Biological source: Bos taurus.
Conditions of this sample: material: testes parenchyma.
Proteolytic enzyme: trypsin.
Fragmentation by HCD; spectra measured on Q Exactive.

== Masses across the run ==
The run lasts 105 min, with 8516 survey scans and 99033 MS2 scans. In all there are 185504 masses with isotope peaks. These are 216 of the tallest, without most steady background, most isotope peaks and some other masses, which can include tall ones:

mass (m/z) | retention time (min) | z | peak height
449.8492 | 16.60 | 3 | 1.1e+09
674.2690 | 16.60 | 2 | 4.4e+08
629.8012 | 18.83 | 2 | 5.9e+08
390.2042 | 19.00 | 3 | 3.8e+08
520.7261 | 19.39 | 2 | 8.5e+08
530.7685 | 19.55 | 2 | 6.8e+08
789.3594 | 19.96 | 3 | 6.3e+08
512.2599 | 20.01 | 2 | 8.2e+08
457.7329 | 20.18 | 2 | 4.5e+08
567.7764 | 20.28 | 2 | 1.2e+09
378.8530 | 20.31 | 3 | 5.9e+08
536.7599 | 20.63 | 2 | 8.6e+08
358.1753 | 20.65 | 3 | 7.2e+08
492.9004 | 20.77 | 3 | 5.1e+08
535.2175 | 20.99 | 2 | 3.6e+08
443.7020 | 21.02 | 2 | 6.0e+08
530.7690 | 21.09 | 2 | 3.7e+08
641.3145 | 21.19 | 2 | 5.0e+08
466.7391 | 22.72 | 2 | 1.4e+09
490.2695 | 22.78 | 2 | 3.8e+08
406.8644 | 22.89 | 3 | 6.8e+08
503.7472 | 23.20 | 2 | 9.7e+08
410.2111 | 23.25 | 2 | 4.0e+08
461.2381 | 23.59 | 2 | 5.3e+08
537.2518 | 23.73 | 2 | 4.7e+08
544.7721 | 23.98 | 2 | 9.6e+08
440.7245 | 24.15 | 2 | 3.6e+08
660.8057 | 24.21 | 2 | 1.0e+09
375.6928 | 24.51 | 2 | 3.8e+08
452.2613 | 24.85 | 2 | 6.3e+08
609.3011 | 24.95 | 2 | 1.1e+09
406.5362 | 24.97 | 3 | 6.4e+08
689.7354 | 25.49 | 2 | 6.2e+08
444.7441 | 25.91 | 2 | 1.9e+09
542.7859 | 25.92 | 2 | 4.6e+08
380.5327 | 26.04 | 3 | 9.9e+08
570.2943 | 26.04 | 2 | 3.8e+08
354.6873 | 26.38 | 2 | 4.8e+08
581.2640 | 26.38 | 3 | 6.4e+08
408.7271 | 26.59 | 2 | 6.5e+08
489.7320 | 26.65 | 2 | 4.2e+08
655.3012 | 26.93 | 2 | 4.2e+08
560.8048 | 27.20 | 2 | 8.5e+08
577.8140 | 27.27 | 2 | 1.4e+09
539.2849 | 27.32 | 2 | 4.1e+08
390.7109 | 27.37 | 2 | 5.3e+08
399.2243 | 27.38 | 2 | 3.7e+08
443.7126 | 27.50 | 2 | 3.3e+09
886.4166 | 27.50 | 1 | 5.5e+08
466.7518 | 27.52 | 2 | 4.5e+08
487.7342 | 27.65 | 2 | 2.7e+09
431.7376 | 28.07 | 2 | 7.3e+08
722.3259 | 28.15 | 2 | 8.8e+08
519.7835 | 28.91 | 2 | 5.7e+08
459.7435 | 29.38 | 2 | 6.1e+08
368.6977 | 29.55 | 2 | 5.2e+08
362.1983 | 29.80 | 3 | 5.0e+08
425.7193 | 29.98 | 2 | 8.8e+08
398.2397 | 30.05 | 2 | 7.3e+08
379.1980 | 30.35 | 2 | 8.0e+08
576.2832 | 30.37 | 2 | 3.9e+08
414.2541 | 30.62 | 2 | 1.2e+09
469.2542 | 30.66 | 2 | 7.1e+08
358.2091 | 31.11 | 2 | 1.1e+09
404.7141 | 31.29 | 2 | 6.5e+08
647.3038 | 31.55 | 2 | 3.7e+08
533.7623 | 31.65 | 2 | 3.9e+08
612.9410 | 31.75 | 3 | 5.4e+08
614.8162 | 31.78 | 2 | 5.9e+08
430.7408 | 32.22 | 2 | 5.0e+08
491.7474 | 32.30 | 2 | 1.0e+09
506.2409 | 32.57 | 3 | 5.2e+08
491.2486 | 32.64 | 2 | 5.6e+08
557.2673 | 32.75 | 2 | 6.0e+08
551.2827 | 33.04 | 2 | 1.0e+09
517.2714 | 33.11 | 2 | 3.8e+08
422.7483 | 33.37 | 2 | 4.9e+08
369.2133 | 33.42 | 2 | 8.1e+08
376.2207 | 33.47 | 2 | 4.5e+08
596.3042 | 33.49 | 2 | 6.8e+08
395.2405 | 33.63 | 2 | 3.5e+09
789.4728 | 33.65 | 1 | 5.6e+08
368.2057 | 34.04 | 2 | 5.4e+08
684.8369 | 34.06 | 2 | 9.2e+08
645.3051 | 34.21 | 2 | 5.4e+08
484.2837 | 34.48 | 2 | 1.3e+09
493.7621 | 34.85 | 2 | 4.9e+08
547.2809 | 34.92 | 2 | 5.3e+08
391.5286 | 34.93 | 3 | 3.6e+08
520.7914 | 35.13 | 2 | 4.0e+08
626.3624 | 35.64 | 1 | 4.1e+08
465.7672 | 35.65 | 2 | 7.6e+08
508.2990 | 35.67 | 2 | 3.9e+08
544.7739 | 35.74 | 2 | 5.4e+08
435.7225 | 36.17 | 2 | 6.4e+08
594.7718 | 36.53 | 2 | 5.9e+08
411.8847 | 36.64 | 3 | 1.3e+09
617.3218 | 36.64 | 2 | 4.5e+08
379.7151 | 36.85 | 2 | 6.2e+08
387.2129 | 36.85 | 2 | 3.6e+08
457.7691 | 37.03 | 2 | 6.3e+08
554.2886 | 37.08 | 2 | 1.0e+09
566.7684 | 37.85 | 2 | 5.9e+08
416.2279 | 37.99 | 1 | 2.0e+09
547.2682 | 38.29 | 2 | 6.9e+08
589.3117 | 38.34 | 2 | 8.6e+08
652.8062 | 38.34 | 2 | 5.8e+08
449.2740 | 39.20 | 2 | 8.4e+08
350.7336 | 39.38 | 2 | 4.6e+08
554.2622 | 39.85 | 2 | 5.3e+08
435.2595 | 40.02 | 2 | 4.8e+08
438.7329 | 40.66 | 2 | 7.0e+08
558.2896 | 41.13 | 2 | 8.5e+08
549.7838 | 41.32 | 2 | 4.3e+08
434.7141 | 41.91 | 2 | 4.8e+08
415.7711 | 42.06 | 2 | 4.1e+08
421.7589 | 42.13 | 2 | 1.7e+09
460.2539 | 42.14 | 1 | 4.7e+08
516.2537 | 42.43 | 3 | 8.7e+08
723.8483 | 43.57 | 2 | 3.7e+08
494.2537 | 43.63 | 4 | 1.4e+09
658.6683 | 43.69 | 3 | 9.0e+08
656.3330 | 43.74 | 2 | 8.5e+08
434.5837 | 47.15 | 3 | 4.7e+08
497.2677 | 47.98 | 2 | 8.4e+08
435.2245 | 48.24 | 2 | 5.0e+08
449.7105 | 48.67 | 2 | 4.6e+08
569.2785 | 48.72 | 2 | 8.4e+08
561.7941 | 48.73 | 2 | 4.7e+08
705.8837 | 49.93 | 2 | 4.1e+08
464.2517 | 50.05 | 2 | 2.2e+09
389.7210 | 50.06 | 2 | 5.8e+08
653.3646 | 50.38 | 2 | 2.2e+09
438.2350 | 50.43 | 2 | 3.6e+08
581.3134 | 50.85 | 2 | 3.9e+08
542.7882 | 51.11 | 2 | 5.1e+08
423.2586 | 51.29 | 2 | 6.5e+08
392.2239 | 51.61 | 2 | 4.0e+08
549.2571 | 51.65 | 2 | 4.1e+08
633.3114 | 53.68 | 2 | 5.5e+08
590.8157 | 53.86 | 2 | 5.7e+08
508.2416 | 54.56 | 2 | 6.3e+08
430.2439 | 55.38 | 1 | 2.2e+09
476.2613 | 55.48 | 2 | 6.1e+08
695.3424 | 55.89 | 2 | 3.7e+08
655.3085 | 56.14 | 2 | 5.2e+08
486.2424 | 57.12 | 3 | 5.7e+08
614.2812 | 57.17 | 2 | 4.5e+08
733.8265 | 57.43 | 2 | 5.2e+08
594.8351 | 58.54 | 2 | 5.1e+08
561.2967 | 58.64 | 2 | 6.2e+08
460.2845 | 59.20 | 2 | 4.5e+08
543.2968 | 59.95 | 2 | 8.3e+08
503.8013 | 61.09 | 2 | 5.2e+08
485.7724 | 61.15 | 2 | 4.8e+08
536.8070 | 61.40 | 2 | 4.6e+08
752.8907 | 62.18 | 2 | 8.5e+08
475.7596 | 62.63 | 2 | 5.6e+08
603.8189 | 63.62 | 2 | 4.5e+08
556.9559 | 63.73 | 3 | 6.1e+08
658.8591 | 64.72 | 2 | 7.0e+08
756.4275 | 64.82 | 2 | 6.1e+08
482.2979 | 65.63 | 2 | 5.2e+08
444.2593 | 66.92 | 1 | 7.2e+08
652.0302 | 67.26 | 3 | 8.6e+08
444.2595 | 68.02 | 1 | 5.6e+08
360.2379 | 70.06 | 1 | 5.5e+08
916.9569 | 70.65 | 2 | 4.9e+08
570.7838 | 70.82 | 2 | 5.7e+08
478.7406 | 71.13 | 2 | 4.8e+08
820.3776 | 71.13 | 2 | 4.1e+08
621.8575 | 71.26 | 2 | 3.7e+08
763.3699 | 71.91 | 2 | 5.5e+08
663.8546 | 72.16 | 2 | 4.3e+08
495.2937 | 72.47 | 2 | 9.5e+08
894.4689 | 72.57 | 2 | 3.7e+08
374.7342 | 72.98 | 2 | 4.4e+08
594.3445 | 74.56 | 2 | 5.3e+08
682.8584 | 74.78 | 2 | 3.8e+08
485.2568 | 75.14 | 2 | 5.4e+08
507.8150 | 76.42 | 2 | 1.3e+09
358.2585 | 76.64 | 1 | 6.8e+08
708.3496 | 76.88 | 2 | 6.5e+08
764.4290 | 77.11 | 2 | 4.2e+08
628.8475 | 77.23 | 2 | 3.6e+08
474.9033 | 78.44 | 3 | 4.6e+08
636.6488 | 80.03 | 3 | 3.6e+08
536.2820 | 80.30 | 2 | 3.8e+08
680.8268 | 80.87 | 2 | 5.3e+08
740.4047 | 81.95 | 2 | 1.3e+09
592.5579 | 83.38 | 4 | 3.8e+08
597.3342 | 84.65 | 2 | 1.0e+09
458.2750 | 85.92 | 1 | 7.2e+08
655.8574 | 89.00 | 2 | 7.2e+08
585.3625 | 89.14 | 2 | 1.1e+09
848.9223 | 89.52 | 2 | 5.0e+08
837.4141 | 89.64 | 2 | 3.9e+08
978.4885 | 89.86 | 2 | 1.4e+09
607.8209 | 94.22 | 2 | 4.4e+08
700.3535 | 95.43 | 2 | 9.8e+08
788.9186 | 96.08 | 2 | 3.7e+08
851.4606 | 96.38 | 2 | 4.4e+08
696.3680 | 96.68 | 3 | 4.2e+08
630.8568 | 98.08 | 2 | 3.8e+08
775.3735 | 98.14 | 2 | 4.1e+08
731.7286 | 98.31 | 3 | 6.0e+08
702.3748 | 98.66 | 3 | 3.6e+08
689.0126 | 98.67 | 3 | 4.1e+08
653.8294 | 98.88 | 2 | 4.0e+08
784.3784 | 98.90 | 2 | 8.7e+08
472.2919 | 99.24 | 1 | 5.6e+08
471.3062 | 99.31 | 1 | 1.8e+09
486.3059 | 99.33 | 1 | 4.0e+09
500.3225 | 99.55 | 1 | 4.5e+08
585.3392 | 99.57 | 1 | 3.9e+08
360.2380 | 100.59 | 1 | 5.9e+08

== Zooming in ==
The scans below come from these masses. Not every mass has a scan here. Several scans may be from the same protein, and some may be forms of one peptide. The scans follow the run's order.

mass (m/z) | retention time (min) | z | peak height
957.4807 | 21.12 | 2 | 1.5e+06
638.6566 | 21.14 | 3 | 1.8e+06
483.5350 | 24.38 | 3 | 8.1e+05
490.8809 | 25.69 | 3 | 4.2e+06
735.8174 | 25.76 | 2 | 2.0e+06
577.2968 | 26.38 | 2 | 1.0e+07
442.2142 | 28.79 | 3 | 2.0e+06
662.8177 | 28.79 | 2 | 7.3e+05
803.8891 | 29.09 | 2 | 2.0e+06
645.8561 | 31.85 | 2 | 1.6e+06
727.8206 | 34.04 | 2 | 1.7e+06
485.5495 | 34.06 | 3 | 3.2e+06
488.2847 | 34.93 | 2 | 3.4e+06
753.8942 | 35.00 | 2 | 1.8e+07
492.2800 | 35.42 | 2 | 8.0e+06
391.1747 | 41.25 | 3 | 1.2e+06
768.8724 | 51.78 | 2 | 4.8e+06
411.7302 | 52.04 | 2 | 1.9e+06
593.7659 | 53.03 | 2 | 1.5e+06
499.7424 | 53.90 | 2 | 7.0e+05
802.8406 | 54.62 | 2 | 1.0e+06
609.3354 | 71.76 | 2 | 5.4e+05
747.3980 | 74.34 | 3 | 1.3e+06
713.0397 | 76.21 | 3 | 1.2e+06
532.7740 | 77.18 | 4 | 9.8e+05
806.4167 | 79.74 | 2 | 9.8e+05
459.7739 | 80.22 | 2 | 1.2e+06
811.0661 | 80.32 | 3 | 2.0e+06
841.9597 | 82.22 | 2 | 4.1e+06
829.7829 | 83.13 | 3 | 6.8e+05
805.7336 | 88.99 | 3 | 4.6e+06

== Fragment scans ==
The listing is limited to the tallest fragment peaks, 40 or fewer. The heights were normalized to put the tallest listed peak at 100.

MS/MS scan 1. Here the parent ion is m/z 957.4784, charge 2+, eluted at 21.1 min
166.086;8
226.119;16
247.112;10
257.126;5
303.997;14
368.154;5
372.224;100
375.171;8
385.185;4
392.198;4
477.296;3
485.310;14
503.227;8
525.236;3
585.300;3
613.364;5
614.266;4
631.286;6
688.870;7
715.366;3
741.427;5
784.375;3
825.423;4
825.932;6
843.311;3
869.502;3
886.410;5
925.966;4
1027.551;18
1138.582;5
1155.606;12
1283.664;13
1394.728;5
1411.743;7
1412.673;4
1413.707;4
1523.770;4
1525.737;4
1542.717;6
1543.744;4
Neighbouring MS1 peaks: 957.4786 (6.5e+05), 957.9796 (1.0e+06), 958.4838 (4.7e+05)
Best candidate: VM[Oxidation]QQQQQASQQQLPQK, probability 99%
Source protein: Splicing factor 3A subunit 1 (SF3A1, A2VDN6)
Interpreted peaks: 226.119: int(PQ), 247.112: b2, 257.126: int(QQ), 372.224: y3, 375.171: b3, 385.185: int(QQQ), 485.310: y4, 503.227: b4, 613.364: y5, 614.266: b5-NH3, 631.286: b5, 741.427: y6, 825.423: y14-H2O(2+), 825.932: y14-H2O(2+) 13C, 1027.551: y9, 1138.582: y10-NH3, 1155.606: y10, 1283.664: y11, 1394.728: y12-NH3, 1411.743: y12, 1525.737: b13-NH3, 1542.717: b13

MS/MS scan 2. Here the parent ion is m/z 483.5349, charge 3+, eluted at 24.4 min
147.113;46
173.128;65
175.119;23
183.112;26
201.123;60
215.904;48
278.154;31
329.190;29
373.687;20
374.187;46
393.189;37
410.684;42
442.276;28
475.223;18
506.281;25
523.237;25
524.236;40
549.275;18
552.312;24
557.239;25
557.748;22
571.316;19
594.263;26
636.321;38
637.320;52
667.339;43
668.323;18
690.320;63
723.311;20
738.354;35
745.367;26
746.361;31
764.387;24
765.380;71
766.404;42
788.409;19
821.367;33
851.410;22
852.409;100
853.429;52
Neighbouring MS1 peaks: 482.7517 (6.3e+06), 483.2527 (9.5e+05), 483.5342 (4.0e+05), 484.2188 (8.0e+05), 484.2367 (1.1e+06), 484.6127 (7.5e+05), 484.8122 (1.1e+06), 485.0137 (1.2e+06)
Best candidate: GDYYEAHQM[Oxidation]YR, probability 90%
Source protein: Golgi to ER traffic protein 4 homolog (GET4, Q0P5I8)
Interpreted peaks: 175.119: y1, 549.275: y4-CH4SO, 557.239: y8(2+), 821.367: y6

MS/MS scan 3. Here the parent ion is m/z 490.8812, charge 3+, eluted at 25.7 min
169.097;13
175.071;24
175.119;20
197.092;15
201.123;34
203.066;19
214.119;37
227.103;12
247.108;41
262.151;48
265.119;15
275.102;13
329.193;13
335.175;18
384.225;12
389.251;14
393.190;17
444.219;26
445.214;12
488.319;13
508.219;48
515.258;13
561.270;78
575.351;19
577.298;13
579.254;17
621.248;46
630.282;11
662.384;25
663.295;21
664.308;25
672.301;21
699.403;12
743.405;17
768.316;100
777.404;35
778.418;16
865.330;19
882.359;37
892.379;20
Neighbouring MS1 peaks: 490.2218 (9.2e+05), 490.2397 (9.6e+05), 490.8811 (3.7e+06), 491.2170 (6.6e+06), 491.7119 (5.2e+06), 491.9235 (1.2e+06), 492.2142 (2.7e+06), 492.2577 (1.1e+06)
Best candidate: DIRDYNDADM[Oxidation]AR, probability 90%
Source protein: LRP chaperone MESD (MESD, Q3T0U1)
Interpreted peaks: 175.119: y1, 201.123: a2, 329.193: y3-CH4SO, 393.190: y3, 444.219: y4-CH4SO, 508.219: y4, 515.258: y5-CH4SO, 579.254: y5, 630.282: y6-CH4SO, 892.379: b7

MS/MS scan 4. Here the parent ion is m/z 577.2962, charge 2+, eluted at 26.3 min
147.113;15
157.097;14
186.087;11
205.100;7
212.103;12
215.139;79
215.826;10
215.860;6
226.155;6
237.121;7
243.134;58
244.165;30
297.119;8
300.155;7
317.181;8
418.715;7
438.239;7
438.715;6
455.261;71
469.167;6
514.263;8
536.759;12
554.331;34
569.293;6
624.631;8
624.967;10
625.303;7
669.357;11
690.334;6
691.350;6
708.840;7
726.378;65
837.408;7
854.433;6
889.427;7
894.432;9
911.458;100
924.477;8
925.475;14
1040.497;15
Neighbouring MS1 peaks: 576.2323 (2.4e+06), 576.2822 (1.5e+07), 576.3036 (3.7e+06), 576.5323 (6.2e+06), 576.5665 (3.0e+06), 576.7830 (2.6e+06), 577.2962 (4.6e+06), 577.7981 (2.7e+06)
Best candidate: LEGQGDVPNPK, probability 99%
Source protein: Protein SGT1 homolog (SUGT1, Q2KIK0)
Interpreted peaks: 147.113: y1, 186.087: int(GQ), 212.103: int(PN), 215.139: a2, 226.155: y2-H2O, 243.134: b2, 244.165: y2, 300.155: b3, 418.715: y8-H2O(2+), 438.239: y4-NH3, 455.261: y4, 554.331: y5, 669.357: y6, 726.378: y7, 837.408: y8-NH3, 854.433: y8, 894.432: y9-NH3, 911.458: y9, 1040.497: y10

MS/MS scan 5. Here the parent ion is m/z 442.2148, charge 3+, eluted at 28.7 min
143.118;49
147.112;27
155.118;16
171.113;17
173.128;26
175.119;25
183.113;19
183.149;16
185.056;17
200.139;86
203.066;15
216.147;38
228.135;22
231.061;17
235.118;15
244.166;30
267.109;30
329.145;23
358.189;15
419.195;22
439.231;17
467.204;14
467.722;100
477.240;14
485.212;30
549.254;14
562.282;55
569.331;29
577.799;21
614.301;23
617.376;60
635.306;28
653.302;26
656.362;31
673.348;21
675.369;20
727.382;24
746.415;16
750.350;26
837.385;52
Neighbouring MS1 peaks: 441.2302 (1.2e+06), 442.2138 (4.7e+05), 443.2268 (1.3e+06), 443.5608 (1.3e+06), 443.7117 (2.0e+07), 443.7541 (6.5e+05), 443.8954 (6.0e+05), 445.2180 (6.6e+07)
Best candidate: NLYPSSSHYTR, probability 99%
Source protein: Protein SGT1 homolog (SUGT1, Q2KIK0)
Interpreted peaks: 175.119: y1, 200.139: a2, 228.135: b2, 419.195: y7(2+), 439.231: y3, 467.722: y8(2+), 549.254: y9(2+), 750.350: y6, 837.385: y7

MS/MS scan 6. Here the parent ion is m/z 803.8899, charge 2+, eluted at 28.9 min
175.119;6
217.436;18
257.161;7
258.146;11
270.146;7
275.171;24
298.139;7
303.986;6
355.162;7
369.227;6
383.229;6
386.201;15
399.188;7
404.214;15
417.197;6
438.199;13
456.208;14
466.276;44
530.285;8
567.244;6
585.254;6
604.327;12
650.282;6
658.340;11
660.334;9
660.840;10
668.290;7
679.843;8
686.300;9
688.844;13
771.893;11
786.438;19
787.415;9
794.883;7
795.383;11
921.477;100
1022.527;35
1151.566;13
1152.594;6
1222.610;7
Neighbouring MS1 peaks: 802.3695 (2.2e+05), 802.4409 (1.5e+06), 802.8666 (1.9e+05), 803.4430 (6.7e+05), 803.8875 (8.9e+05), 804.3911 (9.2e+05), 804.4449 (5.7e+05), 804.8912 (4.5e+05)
Best candidate: TEGPAETPGEATPPPR, probability 99%
Source protein: LRP chaperone MESD (MESD, Q3T0U1)
Interpreted peaks: 175.119: y1, 270.146: int(ATP), 298.139: int(PAE), 355.162: int(EGPA), 369.227: y3, 399.188: int(PAET), 438.199: b5-H2O, 456.208: b5, 466.276: y4, 567.244: b6-H2O, 585.254: b6, 660.334: y13(2+), 660.840: y13(2+) 13C, 668.290: b7-H2O, 679.843: y14-H2O(2+), 686.300: b7, 688.844: y14(2+), 794.883: parent-H2O(2+), 795.383: parent-NH3(2+), 921.477: y9, 1022.527: y10, 1151.566: y11, 1222.610: y12

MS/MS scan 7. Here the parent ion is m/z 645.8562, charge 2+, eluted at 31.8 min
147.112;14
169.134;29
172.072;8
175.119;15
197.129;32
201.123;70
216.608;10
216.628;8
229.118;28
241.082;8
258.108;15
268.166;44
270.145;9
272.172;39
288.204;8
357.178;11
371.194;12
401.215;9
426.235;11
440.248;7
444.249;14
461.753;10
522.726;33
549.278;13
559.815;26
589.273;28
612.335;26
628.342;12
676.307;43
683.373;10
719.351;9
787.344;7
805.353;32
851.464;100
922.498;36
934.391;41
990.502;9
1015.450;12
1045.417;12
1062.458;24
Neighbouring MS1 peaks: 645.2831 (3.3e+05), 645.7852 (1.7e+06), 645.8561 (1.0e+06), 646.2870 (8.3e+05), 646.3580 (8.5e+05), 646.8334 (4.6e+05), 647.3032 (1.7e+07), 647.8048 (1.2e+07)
Best candidate: TAPVAPAAPAPAEK, probability 99%
Source protein: Histone H1.3 (H1-3, A7MAZ5)
Interpreted peaks: 147.112: y1, 268.166: int(APV), 270.145: b3, 426.235: y9(2+), 440.248: b5, 444.249: y4, 461.753: y10(2+), 559.815: y12(2+), 612.335: y6, 683.373: y7, 851.464: y9, 922.498: y10

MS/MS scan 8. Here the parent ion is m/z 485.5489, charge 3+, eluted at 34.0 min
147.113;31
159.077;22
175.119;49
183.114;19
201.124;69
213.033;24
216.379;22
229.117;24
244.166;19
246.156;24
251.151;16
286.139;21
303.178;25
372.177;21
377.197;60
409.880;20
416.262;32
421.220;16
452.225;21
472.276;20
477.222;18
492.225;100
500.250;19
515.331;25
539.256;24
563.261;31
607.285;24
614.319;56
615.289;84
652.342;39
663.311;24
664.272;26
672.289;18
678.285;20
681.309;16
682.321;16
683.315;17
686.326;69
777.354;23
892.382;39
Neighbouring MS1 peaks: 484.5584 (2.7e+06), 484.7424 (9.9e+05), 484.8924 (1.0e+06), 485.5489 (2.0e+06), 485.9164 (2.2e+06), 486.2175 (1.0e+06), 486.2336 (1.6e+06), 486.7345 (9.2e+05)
Compared with scan 3, the neutral mass is about 16.00 Da lighter. Recurring here: that scan's b7 and y1. Shifted by that mass: scan 3's y3 to 377.197, y4 to 492.225, y5 to 563.261.
Best candidate: DIRDYNDADMAR, probability 99%
Source protein: LRP chaperone MESD (MESD, Q3T0U1)
Interpreted peaks: 175.119: y1, 201.124: a2, 229.117: b2, 246.156: y2, 377.197: y3, 492.225: y4, 500.250: b4, 563.261: y5, 663.311: b5, 678.285: y6, 777.354: b6, 892.382: b7
Apparently also in the isolation window: GDLAYNYR [z=2] - 286.139: b3, 452.225: y3, 615.289: y4, 686.326: y5

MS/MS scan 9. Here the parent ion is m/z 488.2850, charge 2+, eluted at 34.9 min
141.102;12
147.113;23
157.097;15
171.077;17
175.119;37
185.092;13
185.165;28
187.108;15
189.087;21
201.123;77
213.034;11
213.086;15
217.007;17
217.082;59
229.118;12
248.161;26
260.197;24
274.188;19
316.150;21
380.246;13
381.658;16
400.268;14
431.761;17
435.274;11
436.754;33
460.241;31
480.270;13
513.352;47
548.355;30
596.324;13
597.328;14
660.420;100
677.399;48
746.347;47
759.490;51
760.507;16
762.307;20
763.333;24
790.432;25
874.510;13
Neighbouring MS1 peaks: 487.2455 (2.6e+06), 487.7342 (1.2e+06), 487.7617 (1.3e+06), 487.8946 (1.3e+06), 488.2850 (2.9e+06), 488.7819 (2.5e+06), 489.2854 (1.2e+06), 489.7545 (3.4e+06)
Best candidate: TDVFIRPK, probability 98%
Source protein: Cytosol aminopeptidase (LAP3, P00727)
Interpreted peaks: 147.113: y1, 189.087: a2, 217.082: b2, 316.150: b3, 380.246: y6(2+), 400.268: y3, 513.352: y4, 660.420: y5, 759.490: y6, 874.510: y7

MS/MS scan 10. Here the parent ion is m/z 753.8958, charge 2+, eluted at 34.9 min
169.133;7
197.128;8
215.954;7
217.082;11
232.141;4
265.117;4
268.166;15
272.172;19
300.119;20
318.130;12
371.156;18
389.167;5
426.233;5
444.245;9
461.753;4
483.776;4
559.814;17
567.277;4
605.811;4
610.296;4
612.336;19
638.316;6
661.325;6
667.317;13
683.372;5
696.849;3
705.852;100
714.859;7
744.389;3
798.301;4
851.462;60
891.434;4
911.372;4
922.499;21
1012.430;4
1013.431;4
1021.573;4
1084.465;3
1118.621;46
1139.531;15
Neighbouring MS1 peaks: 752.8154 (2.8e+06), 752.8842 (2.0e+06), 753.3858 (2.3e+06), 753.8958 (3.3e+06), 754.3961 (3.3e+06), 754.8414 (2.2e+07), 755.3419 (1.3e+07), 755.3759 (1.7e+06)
Compared with scan 7, the neutral mass is about 216.08 Da heavier. Shared peaks include scan 7's y4, y6, y7, y9, y9(2+), y10, y10(2+) and y12(2+).
Best candidate: SETAPVAPAAPAPAEK, probability 99%
Source protein: Histone H1.3 (H1-3, A7MAZ5)
Interpreted peaks: 169.133: int(PV-CO), 197.128: int(PV), 217.082: b2, 268.166: int(APV), 300.119: b3-H2O, 318.130: b3, 371.156: b4-H2O, 389.167: b4, 426.233: y9(2+), 444.245: y4, 461.753: y10(2+), 559.814: y12(2+), 567.277: b6-H2O, 612.336: y6, 638.316: b7-H2O, 683.372: y7, 851.462: y9, 922.499: y10, 1021.573: y11, 1118.621: y12

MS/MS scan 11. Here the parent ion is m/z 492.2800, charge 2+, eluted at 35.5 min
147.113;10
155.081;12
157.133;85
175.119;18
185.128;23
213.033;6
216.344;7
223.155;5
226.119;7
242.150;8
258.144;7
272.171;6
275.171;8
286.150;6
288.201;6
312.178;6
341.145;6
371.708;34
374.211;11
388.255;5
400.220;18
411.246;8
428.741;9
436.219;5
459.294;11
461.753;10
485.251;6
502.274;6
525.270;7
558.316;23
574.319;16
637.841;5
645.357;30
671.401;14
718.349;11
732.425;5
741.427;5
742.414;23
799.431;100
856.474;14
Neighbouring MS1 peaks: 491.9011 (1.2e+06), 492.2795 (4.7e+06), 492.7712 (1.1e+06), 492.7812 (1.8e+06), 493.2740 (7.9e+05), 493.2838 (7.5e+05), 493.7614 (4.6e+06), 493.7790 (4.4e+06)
Best candidate: AIGPADAIQK, probability 99%
Source protein: Probable imidazolonepropionase (AMDHD1, A5PJV3)
Interpreted peaks: 147.113: y1, 155.081: int(GP), 157.133: a2, 185.128: b2, 226.119: int(GPA), 242.150: b3, 258.144: y2-NH3, 275.171: y2, 341.145: int(GPAD), 371.708: y7(2+), 388.255: y3, 400.220: y8(2+), 459.294: y4, 525.270: b6, 574.319: y5, 645.357: y6, 742.414: y7, 799.431: y8

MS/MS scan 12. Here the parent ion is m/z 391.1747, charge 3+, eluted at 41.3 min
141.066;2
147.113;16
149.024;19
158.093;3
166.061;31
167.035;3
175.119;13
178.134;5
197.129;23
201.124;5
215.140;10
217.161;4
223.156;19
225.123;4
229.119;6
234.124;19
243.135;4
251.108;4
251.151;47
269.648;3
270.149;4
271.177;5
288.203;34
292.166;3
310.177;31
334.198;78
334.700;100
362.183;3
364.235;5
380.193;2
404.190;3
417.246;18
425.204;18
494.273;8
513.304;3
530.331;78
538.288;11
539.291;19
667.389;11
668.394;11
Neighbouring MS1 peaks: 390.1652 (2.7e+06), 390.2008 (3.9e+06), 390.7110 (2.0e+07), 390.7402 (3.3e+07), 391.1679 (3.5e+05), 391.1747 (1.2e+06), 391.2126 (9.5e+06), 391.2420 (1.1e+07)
Best candidate: DHDM[Oxidation]FSYIK, probability 55%; alternatively anything else, probability 45%
Source protein: NADH dehydrogenase [ubiquinone] 1 subunit C2 (NDUFC2, Q02827), if the peptide is right
Interpreted peaks: 147.113: y1

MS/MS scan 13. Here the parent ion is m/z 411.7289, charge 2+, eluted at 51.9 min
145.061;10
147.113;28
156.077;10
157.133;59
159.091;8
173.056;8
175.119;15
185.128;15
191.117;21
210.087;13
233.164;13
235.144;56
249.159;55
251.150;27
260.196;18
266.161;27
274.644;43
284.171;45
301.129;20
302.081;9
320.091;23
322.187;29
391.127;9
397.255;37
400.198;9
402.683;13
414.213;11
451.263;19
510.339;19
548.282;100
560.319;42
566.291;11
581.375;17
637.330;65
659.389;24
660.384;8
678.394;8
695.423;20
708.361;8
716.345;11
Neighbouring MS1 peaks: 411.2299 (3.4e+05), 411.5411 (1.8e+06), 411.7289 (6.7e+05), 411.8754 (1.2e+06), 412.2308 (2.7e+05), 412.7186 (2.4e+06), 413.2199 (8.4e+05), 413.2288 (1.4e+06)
Best candidate: no reliable match
Seems to contain ions of: DGM[Oxidation]AFNALIHK [z=3] - 147.113: y1, 173.056: b2, 284.171: y2, 320.091: b3, 391.127: b4, 397.255: y3, 510.339: y4, 581.375: y5, 695.423: y6

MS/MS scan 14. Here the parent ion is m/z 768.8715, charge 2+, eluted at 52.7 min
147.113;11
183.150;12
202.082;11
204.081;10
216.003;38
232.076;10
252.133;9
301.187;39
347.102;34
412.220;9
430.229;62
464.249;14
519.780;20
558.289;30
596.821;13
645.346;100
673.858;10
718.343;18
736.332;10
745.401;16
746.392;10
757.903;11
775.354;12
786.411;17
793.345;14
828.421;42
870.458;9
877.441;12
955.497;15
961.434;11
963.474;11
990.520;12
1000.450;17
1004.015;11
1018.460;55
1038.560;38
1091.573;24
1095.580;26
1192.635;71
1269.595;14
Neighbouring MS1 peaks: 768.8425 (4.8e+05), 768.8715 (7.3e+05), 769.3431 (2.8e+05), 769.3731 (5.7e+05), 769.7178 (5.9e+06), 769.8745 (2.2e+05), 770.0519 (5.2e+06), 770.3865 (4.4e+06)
Best candidate: C[Carbamidomethyl]ADVTLEGQVYPGK, probability 99%
Source protein: LRP chaperone MESD (MESD, Q3T0U1)
Interpreted peaks: 147.113: y1, 204.081: a2, 232.076: b2, 301.187: y3, 347.102: b3, 464.249: y4, 877.441: y8, 990.520: y9, 1091.573: y10

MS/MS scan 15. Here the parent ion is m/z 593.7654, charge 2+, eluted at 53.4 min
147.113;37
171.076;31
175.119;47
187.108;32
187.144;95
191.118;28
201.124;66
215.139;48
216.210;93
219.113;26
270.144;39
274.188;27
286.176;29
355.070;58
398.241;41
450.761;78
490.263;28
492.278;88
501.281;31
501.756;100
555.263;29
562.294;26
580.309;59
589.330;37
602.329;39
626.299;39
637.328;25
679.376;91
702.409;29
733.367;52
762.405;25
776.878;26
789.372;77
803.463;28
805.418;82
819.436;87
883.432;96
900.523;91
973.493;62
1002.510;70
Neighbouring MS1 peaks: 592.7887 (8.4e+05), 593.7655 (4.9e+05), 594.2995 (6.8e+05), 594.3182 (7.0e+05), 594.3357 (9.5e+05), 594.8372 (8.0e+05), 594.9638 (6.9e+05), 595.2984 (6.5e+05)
Best candidate: DGMGM[Oxidation]VEYLR, probability 90%
Source protein: Serine/arginine-rich splicing factor 9 (SRSF9, A4FUC6)
Interpreted peaks: 175.119: y1, 562.294: y4-H2O, 580.309: y4, 679.376: y5, 819.436: y7-CH4SO, 883.432: y7

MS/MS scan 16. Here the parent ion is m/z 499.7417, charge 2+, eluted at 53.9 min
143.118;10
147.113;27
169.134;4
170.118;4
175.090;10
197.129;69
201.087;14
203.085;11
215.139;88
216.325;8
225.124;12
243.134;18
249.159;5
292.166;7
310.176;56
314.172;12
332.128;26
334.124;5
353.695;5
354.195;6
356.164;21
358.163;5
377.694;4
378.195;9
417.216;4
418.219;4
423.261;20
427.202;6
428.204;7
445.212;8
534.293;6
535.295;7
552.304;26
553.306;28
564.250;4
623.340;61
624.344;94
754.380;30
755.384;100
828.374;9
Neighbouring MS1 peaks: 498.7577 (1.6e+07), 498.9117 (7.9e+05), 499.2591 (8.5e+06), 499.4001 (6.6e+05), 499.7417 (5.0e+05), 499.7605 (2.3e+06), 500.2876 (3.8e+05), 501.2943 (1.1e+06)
Best candidate: AVYNSWMK, probability 35%; alternatively anything else, probability 65%
Source protein: Peroxisomal trans-2-enoyl-CoA reductase (PECR, A0AAA9TJG9), if the peptide is right
Interpreted peaks: 143.118: a2, 147.113: y1, 828.374: y6
Apparently also in the isolation window: EIMAEIYK [z=2] - 243.134: b2, 310.176: y2, 423.261: y3, 445.212: b4, 552.304: y4, 623.340: y5, 754.380: y6

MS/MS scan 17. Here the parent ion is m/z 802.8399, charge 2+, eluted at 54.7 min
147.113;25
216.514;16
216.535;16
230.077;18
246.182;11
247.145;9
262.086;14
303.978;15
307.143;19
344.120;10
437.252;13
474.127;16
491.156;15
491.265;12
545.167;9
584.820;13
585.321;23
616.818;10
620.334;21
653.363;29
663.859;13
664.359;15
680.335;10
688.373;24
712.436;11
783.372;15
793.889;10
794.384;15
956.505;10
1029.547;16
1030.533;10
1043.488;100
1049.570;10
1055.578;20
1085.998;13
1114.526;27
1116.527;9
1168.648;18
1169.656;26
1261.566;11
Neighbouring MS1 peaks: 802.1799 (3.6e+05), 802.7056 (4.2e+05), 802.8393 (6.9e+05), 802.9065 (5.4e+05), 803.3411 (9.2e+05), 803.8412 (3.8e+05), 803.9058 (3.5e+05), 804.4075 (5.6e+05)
Best candidate: DNNM[Oxidation]APYYEALC[Carbamidomethyl]K, probability 99%
Source protein: 26S proteasome non-ATPase regulatory subunit 6 (PSMD6, Q3T0B2)
Interpreted peaks: 147.113: y1, 230.077: b2, 307.143: y2, 344.120: b3, 474.127: b4-NH3, 491.156: b4, 491.265: y4, 545.167: b5-NH3, 783.372: y6, 1043.488: y8, 1114.526: y9, 1261.566: y10

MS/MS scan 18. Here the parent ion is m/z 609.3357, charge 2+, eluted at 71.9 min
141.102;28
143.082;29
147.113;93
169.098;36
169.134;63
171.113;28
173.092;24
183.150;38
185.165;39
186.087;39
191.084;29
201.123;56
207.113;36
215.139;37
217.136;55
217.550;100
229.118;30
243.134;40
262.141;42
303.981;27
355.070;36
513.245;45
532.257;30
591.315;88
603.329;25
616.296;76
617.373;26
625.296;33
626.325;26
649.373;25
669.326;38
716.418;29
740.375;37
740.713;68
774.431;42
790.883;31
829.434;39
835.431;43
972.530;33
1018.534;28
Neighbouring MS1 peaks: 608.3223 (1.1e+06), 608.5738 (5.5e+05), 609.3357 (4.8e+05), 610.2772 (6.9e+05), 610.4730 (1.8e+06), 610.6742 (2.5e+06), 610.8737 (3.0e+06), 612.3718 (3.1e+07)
Best candidate: ATESIIIDLDK, probability 90%
Source protein: Versican core protein (VCAN, P81282)
Interpreted peaks: 147.113: y1, 173.092: b2, 262.141: y2, 603.329: y5, 716.418: y6

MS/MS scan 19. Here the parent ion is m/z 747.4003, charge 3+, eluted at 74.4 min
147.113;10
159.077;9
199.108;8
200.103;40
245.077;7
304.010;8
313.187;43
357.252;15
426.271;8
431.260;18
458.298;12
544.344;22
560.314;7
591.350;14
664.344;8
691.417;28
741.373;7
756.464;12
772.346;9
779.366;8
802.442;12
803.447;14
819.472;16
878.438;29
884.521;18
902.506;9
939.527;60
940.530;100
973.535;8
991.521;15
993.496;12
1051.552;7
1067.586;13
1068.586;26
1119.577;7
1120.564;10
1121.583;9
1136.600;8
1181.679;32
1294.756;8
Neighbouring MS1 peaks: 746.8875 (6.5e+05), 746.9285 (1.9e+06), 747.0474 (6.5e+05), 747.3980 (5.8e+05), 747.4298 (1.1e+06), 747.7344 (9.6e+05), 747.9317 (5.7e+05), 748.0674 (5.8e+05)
Best candidate: SAADELNASLSPTVQAQVTPIK, probability 90%
Source protein: Peroxisomal trans-2-enoyl-CoA reductase (PECR, A0AAA9TJG9)
Interpreted peaks: 147.113: y1, 159.077: b2, 357.252: y3, 458.298: y4, 591.350: y11(2+), 691.417: y13(2+), 756.464: y7, 772.346: b8, 884.521: y8, 939.527: y18-H2O(2+), 1181.679: y11

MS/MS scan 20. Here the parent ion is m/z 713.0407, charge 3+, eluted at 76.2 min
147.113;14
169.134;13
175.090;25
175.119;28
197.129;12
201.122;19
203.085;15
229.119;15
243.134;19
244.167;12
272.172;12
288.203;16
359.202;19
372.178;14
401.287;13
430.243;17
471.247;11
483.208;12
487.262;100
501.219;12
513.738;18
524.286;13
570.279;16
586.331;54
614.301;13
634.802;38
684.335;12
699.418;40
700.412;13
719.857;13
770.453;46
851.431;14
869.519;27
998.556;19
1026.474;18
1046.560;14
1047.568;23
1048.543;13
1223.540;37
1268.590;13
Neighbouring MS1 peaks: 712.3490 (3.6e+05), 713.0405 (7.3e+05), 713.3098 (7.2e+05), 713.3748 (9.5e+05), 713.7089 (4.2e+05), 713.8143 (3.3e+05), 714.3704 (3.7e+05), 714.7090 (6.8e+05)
Best candidate: LLHSADTC[Carbamidomethyl]QLEVALVGASPR, probability 99%
Source protein: Glycosylated lysosomal membrane protein (GLMP, Q0P5L7)
Interpreted peaks: 175.119: y1, 201.122: int(EV-CO), 229.119: int(EV), 243.134: int(LE), 272.172: y2, 359.202: y3, 430.243: y4, 487.262: y5, 513.738: b9(2+), 570.279: b10(2+), 586.331: y6, 634.802: b11(2+), 684.335: b12(2+), 699.418: y7, 719.857: b13(2+), 770.453: y8, 869.519: y9, 998.556: y10, 1026.474: b9, 1268.590: b11

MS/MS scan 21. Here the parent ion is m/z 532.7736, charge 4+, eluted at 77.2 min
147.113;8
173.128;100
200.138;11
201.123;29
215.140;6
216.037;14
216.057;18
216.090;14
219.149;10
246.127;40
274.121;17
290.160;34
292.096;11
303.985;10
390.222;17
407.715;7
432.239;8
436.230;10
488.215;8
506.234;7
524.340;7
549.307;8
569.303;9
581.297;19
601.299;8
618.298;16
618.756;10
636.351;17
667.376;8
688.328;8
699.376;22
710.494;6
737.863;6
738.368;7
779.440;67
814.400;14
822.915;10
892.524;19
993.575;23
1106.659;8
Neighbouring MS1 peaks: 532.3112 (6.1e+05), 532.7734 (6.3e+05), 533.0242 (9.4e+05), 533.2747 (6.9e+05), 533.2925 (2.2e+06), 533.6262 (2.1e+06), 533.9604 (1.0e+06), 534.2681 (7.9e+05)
Best candidate: C[Carbamidomethyl]ILPGLVDAHTHPVWAGER, probability 90%
Source protein: Probable imidazolonepropionase (AMDHD1, A5PJV3)
Interpreted peaks: 246.127: a2, 274.121: b2, 407.715: y7(2+), 581.297: y16(3+), 618.298: y5, 636.351: b6-H2O, 688.328: y12(2+), 737.863: y13(2+), 738.368: y13(2+) 13C, 814.400: y15-NH3(2+), 822.915: y15(2+)
Apparently also in the isolation window: SLSGM[Oxidation]LTLPLHVGEK [z=3] - 147.113: y1, 201.123: b2, 569.303: y5, 779.440: y7, 892.524: y8, 993.575: y9, 1106.659: y10

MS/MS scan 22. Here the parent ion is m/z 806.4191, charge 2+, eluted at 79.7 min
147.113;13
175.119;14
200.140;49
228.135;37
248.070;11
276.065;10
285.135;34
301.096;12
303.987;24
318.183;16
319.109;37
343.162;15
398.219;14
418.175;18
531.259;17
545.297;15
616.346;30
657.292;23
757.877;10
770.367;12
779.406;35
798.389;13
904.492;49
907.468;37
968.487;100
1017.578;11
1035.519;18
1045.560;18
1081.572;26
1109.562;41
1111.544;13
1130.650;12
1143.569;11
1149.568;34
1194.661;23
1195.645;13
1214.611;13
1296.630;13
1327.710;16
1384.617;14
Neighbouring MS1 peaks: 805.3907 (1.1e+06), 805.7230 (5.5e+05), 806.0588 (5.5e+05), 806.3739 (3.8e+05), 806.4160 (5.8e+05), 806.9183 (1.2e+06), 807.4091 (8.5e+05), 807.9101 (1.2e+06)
Best candidate: C[Carbamidomethyl]SAVLLPTTAYM[Oxidation]LR, probability 90%
Source protein: Probable imidazolonepropionase (AMDHD1, A5PJV3)
Interpreted peaks: 175.119: y1, 248.070: b2, 301.096: b3-H2O, 319.109: b3, 418.175: b4, 531.259: b5, 904.492: y8-CH4SO, 968.487: y8, 1017.578: y9-CH4SO, 1081.572: y9, 1130.650: y10-CH4SO, 1194.661: y10
Apparently also in the isolation window: NLDC[Carbamidomethyl]PELISEFM[Oxidation]K [z=2] - 147.113: y1, 228.135: b2, 343.162: b3, 657.292: y5, 1109.562: y9, 1384.617: y11

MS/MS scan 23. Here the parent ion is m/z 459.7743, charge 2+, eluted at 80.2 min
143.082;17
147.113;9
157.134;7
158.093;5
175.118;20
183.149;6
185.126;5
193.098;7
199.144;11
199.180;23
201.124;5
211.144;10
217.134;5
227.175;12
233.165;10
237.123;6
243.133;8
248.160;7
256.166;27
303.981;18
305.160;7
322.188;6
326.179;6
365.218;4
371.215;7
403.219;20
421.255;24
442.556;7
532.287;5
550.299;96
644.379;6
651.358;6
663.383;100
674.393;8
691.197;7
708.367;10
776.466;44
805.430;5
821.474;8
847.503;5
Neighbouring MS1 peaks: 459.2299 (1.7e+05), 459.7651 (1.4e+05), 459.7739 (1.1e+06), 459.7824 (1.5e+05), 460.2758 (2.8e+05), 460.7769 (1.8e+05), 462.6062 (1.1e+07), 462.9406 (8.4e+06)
Best candidate: AALLEVFR, probability 99%
Source protein: DNA replication licensing factor MCM3 (MCM3, A4FUD9)
Interpreted peaks: 143.082: b2, 157.134: int(AL-CO), 158.093: y1-NH3, 175.118: y1, 185.126: int(AL), 199.180: int(LL-CO), 227.175: int(LL), 243.133: int(LE), 256.166: b3, 305.160: y2-NH3, 322.188: y2, 421.255: y3, 532.287: y4-H2O, 550.299: y4, 663.383: y5, 776.466: y6, 847.503: y7

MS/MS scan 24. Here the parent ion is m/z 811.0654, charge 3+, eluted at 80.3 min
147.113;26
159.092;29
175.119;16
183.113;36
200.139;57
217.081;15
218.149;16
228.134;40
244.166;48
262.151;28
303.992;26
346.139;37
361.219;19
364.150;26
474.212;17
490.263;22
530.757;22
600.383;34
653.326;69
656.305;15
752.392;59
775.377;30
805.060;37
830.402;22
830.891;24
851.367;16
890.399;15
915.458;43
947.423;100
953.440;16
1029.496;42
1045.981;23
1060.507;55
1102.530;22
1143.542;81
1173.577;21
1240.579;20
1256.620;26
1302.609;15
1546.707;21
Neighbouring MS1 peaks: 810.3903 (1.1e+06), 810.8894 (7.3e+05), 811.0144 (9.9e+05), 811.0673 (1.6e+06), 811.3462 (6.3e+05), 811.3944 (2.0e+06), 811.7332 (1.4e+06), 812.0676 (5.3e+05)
Best candidate: QVLGQM[Oxidation]VIDEELLGDGHSYSPK, probability 99%
Source protein: Proteasome subunit beta type-4 (PSMB4, Q3T108)
Interpreted peaks: 147.113: y1, 200.139: a2, 228.134: b2, 244.166: y2, 474.212: y9(2+), 530.757: y10(2+), 656.305: b6-NH3, 775.377: y7, 805.060: parent-H2O(3+), 830.402: y15(2+), 890.399: y8, 947.423: y9, 953.440: y17(2+), 1045.981: y19(2+), 1060.507: y10, 1102.530: y20(2+), 1143.542: y21-NH3(2+), 1173.577: y11, 1240.579: b11-H2O, 1546.707: y14

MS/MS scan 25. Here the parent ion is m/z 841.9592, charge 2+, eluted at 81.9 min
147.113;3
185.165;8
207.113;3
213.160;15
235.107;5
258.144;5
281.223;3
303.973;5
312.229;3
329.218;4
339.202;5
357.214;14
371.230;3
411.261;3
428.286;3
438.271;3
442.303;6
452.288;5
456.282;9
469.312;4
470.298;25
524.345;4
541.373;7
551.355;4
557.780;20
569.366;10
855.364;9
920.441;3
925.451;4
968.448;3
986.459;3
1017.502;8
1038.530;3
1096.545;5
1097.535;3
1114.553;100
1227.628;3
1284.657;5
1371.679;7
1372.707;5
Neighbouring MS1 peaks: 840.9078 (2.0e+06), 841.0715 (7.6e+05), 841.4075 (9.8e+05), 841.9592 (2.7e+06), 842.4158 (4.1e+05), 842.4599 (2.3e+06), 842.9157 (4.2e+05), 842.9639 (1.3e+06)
Best candidate: VLVSGLPPSGSWQDLK, probability 99%
Source protein: Serine/arginine-rich splicing factor 9 (SRSF9, A4FUC6)
Interpreted peaks: 147.113: y1, 185.165: a2, 213.160: b2, 258.144: int(SGL), 312.229: b3, 357.214: y3-H2O, 428.286: a5, 438.271: b5-H2O, 456.282: b5, 541.373: a6, 551.355: b6-H2O, 557.780: y10(2+), 569.366: b6, 920.441: y8, 1017.502: y9, 1096.545: y10-H2O, 1097.535: y10-NH3, 1114.553: y10, 1227.628: y11, 1284.657: y12, 1371.679: y13

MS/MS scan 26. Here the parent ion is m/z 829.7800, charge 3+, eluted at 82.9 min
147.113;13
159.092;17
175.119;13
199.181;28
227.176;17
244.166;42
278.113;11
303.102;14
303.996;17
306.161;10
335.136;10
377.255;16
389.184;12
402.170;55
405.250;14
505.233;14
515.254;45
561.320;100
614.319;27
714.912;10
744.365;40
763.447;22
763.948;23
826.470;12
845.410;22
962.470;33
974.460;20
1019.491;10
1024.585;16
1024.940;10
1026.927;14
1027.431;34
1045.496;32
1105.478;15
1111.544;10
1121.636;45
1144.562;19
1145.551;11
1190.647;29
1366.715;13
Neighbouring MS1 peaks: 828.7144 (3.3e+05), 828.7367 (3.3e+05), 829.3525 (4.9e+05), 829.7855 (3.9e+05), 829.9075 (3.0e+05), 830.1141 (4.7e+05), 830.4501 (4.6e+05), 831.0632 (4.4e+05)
Best candidate: VPPPPETPM[Oxidation]PPPLPPTPDQVIVR, probability 90%
Source protein: Splicing factor 3A subunit 1 (SF3A1, A2VDN6)
Interpreted peaks: 175.119: y1, 405.250: int(PPPL), 561.320: y10(2+), 714.912: y13(2+), 763.447: y14(2+), 763.948: y14(2+) 13C, 826.470: y7, 962.470: b9, 1024.585: y9, 1121.636: y10, 1366.715: b13

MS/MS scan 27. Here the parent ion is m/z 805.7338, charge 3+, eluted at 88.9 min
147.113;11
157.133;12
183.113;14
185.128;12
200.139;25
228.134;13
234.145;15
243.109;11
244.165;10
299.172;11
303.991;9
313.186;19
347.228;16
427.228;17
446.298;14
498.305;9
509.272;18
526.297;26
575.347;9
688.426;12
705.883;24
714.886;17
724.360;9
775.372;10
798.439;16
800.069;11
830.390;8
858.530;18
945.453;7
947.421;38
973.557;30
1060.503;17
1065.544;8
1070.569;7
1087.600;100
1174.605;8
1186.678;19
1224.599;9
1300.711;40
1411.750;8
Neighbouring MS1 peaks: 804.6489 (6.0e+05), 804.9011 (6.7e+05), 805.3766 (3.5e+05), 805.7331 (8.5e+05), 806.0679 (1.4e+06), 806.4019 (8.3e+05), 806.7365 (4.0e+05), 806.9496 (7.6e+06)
Compared with scan 24, the neutral mass is about 15.99 Da lighter. Shared peaks include scan 24's b2, y1, y2, y7, y9, y10 and y15(2+). Moved by the same mass, divided by the ion's charge: that scan's y17(2+) to 945.453.
Best candidate: QVLGQMVIDEELLGDGHSYSPK, probability 90%
Source protein: Proteasome subunit beta type-4 (PSMB4, Q3T108)
Interpreted peaks: 147.113: y1, 200.139: a2, 228.134: b2, 244.165: y2, 299.172: int(LGQ), 313.186: y3-H2O, 498.305: a5, 509.272: b5-NH3, 526.297: b5, 775.372: y7, 830.390: y15(2+), 945.453: y17(2+), 947.421: y9, 1060.503: y10, 1224.599: b11-H2O

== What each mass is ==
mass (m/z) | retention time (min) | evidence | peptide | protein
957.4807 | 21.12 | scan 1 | VM[Oxidation]QQQQQASQQQLPQK | SF3A1
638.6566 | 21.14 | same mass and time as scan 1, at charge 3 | VM[Oxidation]QQQQQASQQQLPQK | SF3A1
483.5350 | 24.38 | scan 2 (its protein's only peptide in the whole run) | GDYYEAHQM[Oxidation]YR | GET4 (rests on one peptide)
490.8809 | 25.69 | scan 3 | DIRDYNDADM[Oxidation]AR | MESD
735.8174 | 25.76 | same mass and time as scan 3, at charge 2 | DIRDYNDADM[Oxidation]AR | MESD
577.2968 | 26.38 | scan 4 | LEGQGDVPNPK | SUGT1
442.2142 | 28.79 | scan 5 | NLYPSSSHYTR | SUGT1
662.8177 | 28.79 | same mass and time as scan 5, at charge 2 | NLYPSSSHYTR | SUGT1
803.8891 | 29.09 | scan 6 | TEGPAETPGEATPPPR | MESD
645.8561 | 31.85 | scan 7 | TAPVAPAAPAPAEK | H1-3
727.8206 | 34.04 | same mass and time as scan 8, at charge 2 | DIRDYNDADMAR | MESD
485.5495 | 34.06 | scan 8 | DIRDYNDADMAR | MESD
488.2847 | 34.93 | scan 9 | TDVFIRPK | LAP3
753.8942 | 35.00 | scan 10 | SETAPVAPAAPAPAEK | H1-3
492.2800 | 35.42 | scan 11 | AIGPADAIQK | AMDHD1
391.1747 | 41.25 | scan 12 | DHDM[Oxidation]FSYIK (uncertain) | NDUFC2, if the peptide is right
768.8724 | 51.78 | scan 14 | C[Carbamidomethyl]ADVTLEGQVYPGK | MESD
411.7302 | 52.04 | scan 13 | unassigned | -
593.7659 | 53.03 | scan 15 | DGMGM[Oxidation]VEYLR | SRSF9
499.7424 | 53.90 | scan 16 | AVYNSWMK (only a guess) | PECR, if the peptide is right
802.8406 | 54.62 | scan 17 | DNNM[Oxidation]APYYEALC[Carbamidomethyl]K | PSMD6
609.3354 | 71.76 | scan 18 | ATESIIIDLDK | VCAN
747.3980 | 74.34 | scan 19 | SAADELNASLSPTVQAQVTPIK | PECR
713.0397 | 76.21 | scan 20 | LLHSADTC[Carbamidomethyl]QLEVALVGASPR | GLMP
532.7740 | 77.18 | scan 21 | C[Carbamidomethyl]ILPGLVDAHTHPVWAGER | AMDHD1
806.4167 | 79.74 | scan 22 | C[Carbamidomethyl]SAVLLPTTAYM[Oxidation]LR | AMDHD1
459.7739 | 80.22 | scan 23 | AALLEVFR | MCM3
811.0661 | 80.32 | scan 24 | QVLGQM[Oxidation]VIDEELLGDGHSYSPK | PSMB4
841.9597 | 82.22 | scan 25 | VLVSGLPPSGSWQDLK | SRSF9
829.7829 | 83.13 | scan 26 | VPPPPETPM[Oxidation]PPPLPPTPDQVIVR | SF3A1
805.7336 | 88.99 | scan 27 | QVLGQMVIDEELLGDGHSYSPK | PSMB4

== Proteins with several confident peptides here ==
- Scans 1 and 26: 2 peptides of Splicing factor 3A subunit 1 (SF3A1, A2VDN6). These scans cover residues 116-131 and 368-390 of its 793 residues.
- Scans 3, 6, 8 and 14: 3 peptides of LRP chaperone MESD (MESD, Q3T0U1). These scans cover residues 32-47, 52-63 and 178-191 of its 232 residues.
- Scans 4 and 5: 2 peptides of Protein SGT1 homolog (SUGT1, Q2KIK0). These scans cover residues 230-240 and 248-258 of its 338 residues.
- Scans 7 and 10: 2 peptides of Histone H1.3 (H1-3, A7MAZ5). These scans cover residues 2-17 of its 221 residues.
- Scans 11, 21 and 22: 3 peptides of Probable imidazolonepropionase (AMDHD1, A5PJV3). These scans cover residues 52-61, 78-96 and 300-313 of its 426 residues.
- Scans 15 and 25: 2 peptides of Serine/arginine-rich splicing factor 9 (SRSF9, A4FUC6). These scans cover residues 113-128 and 145-154 of its 221 residues.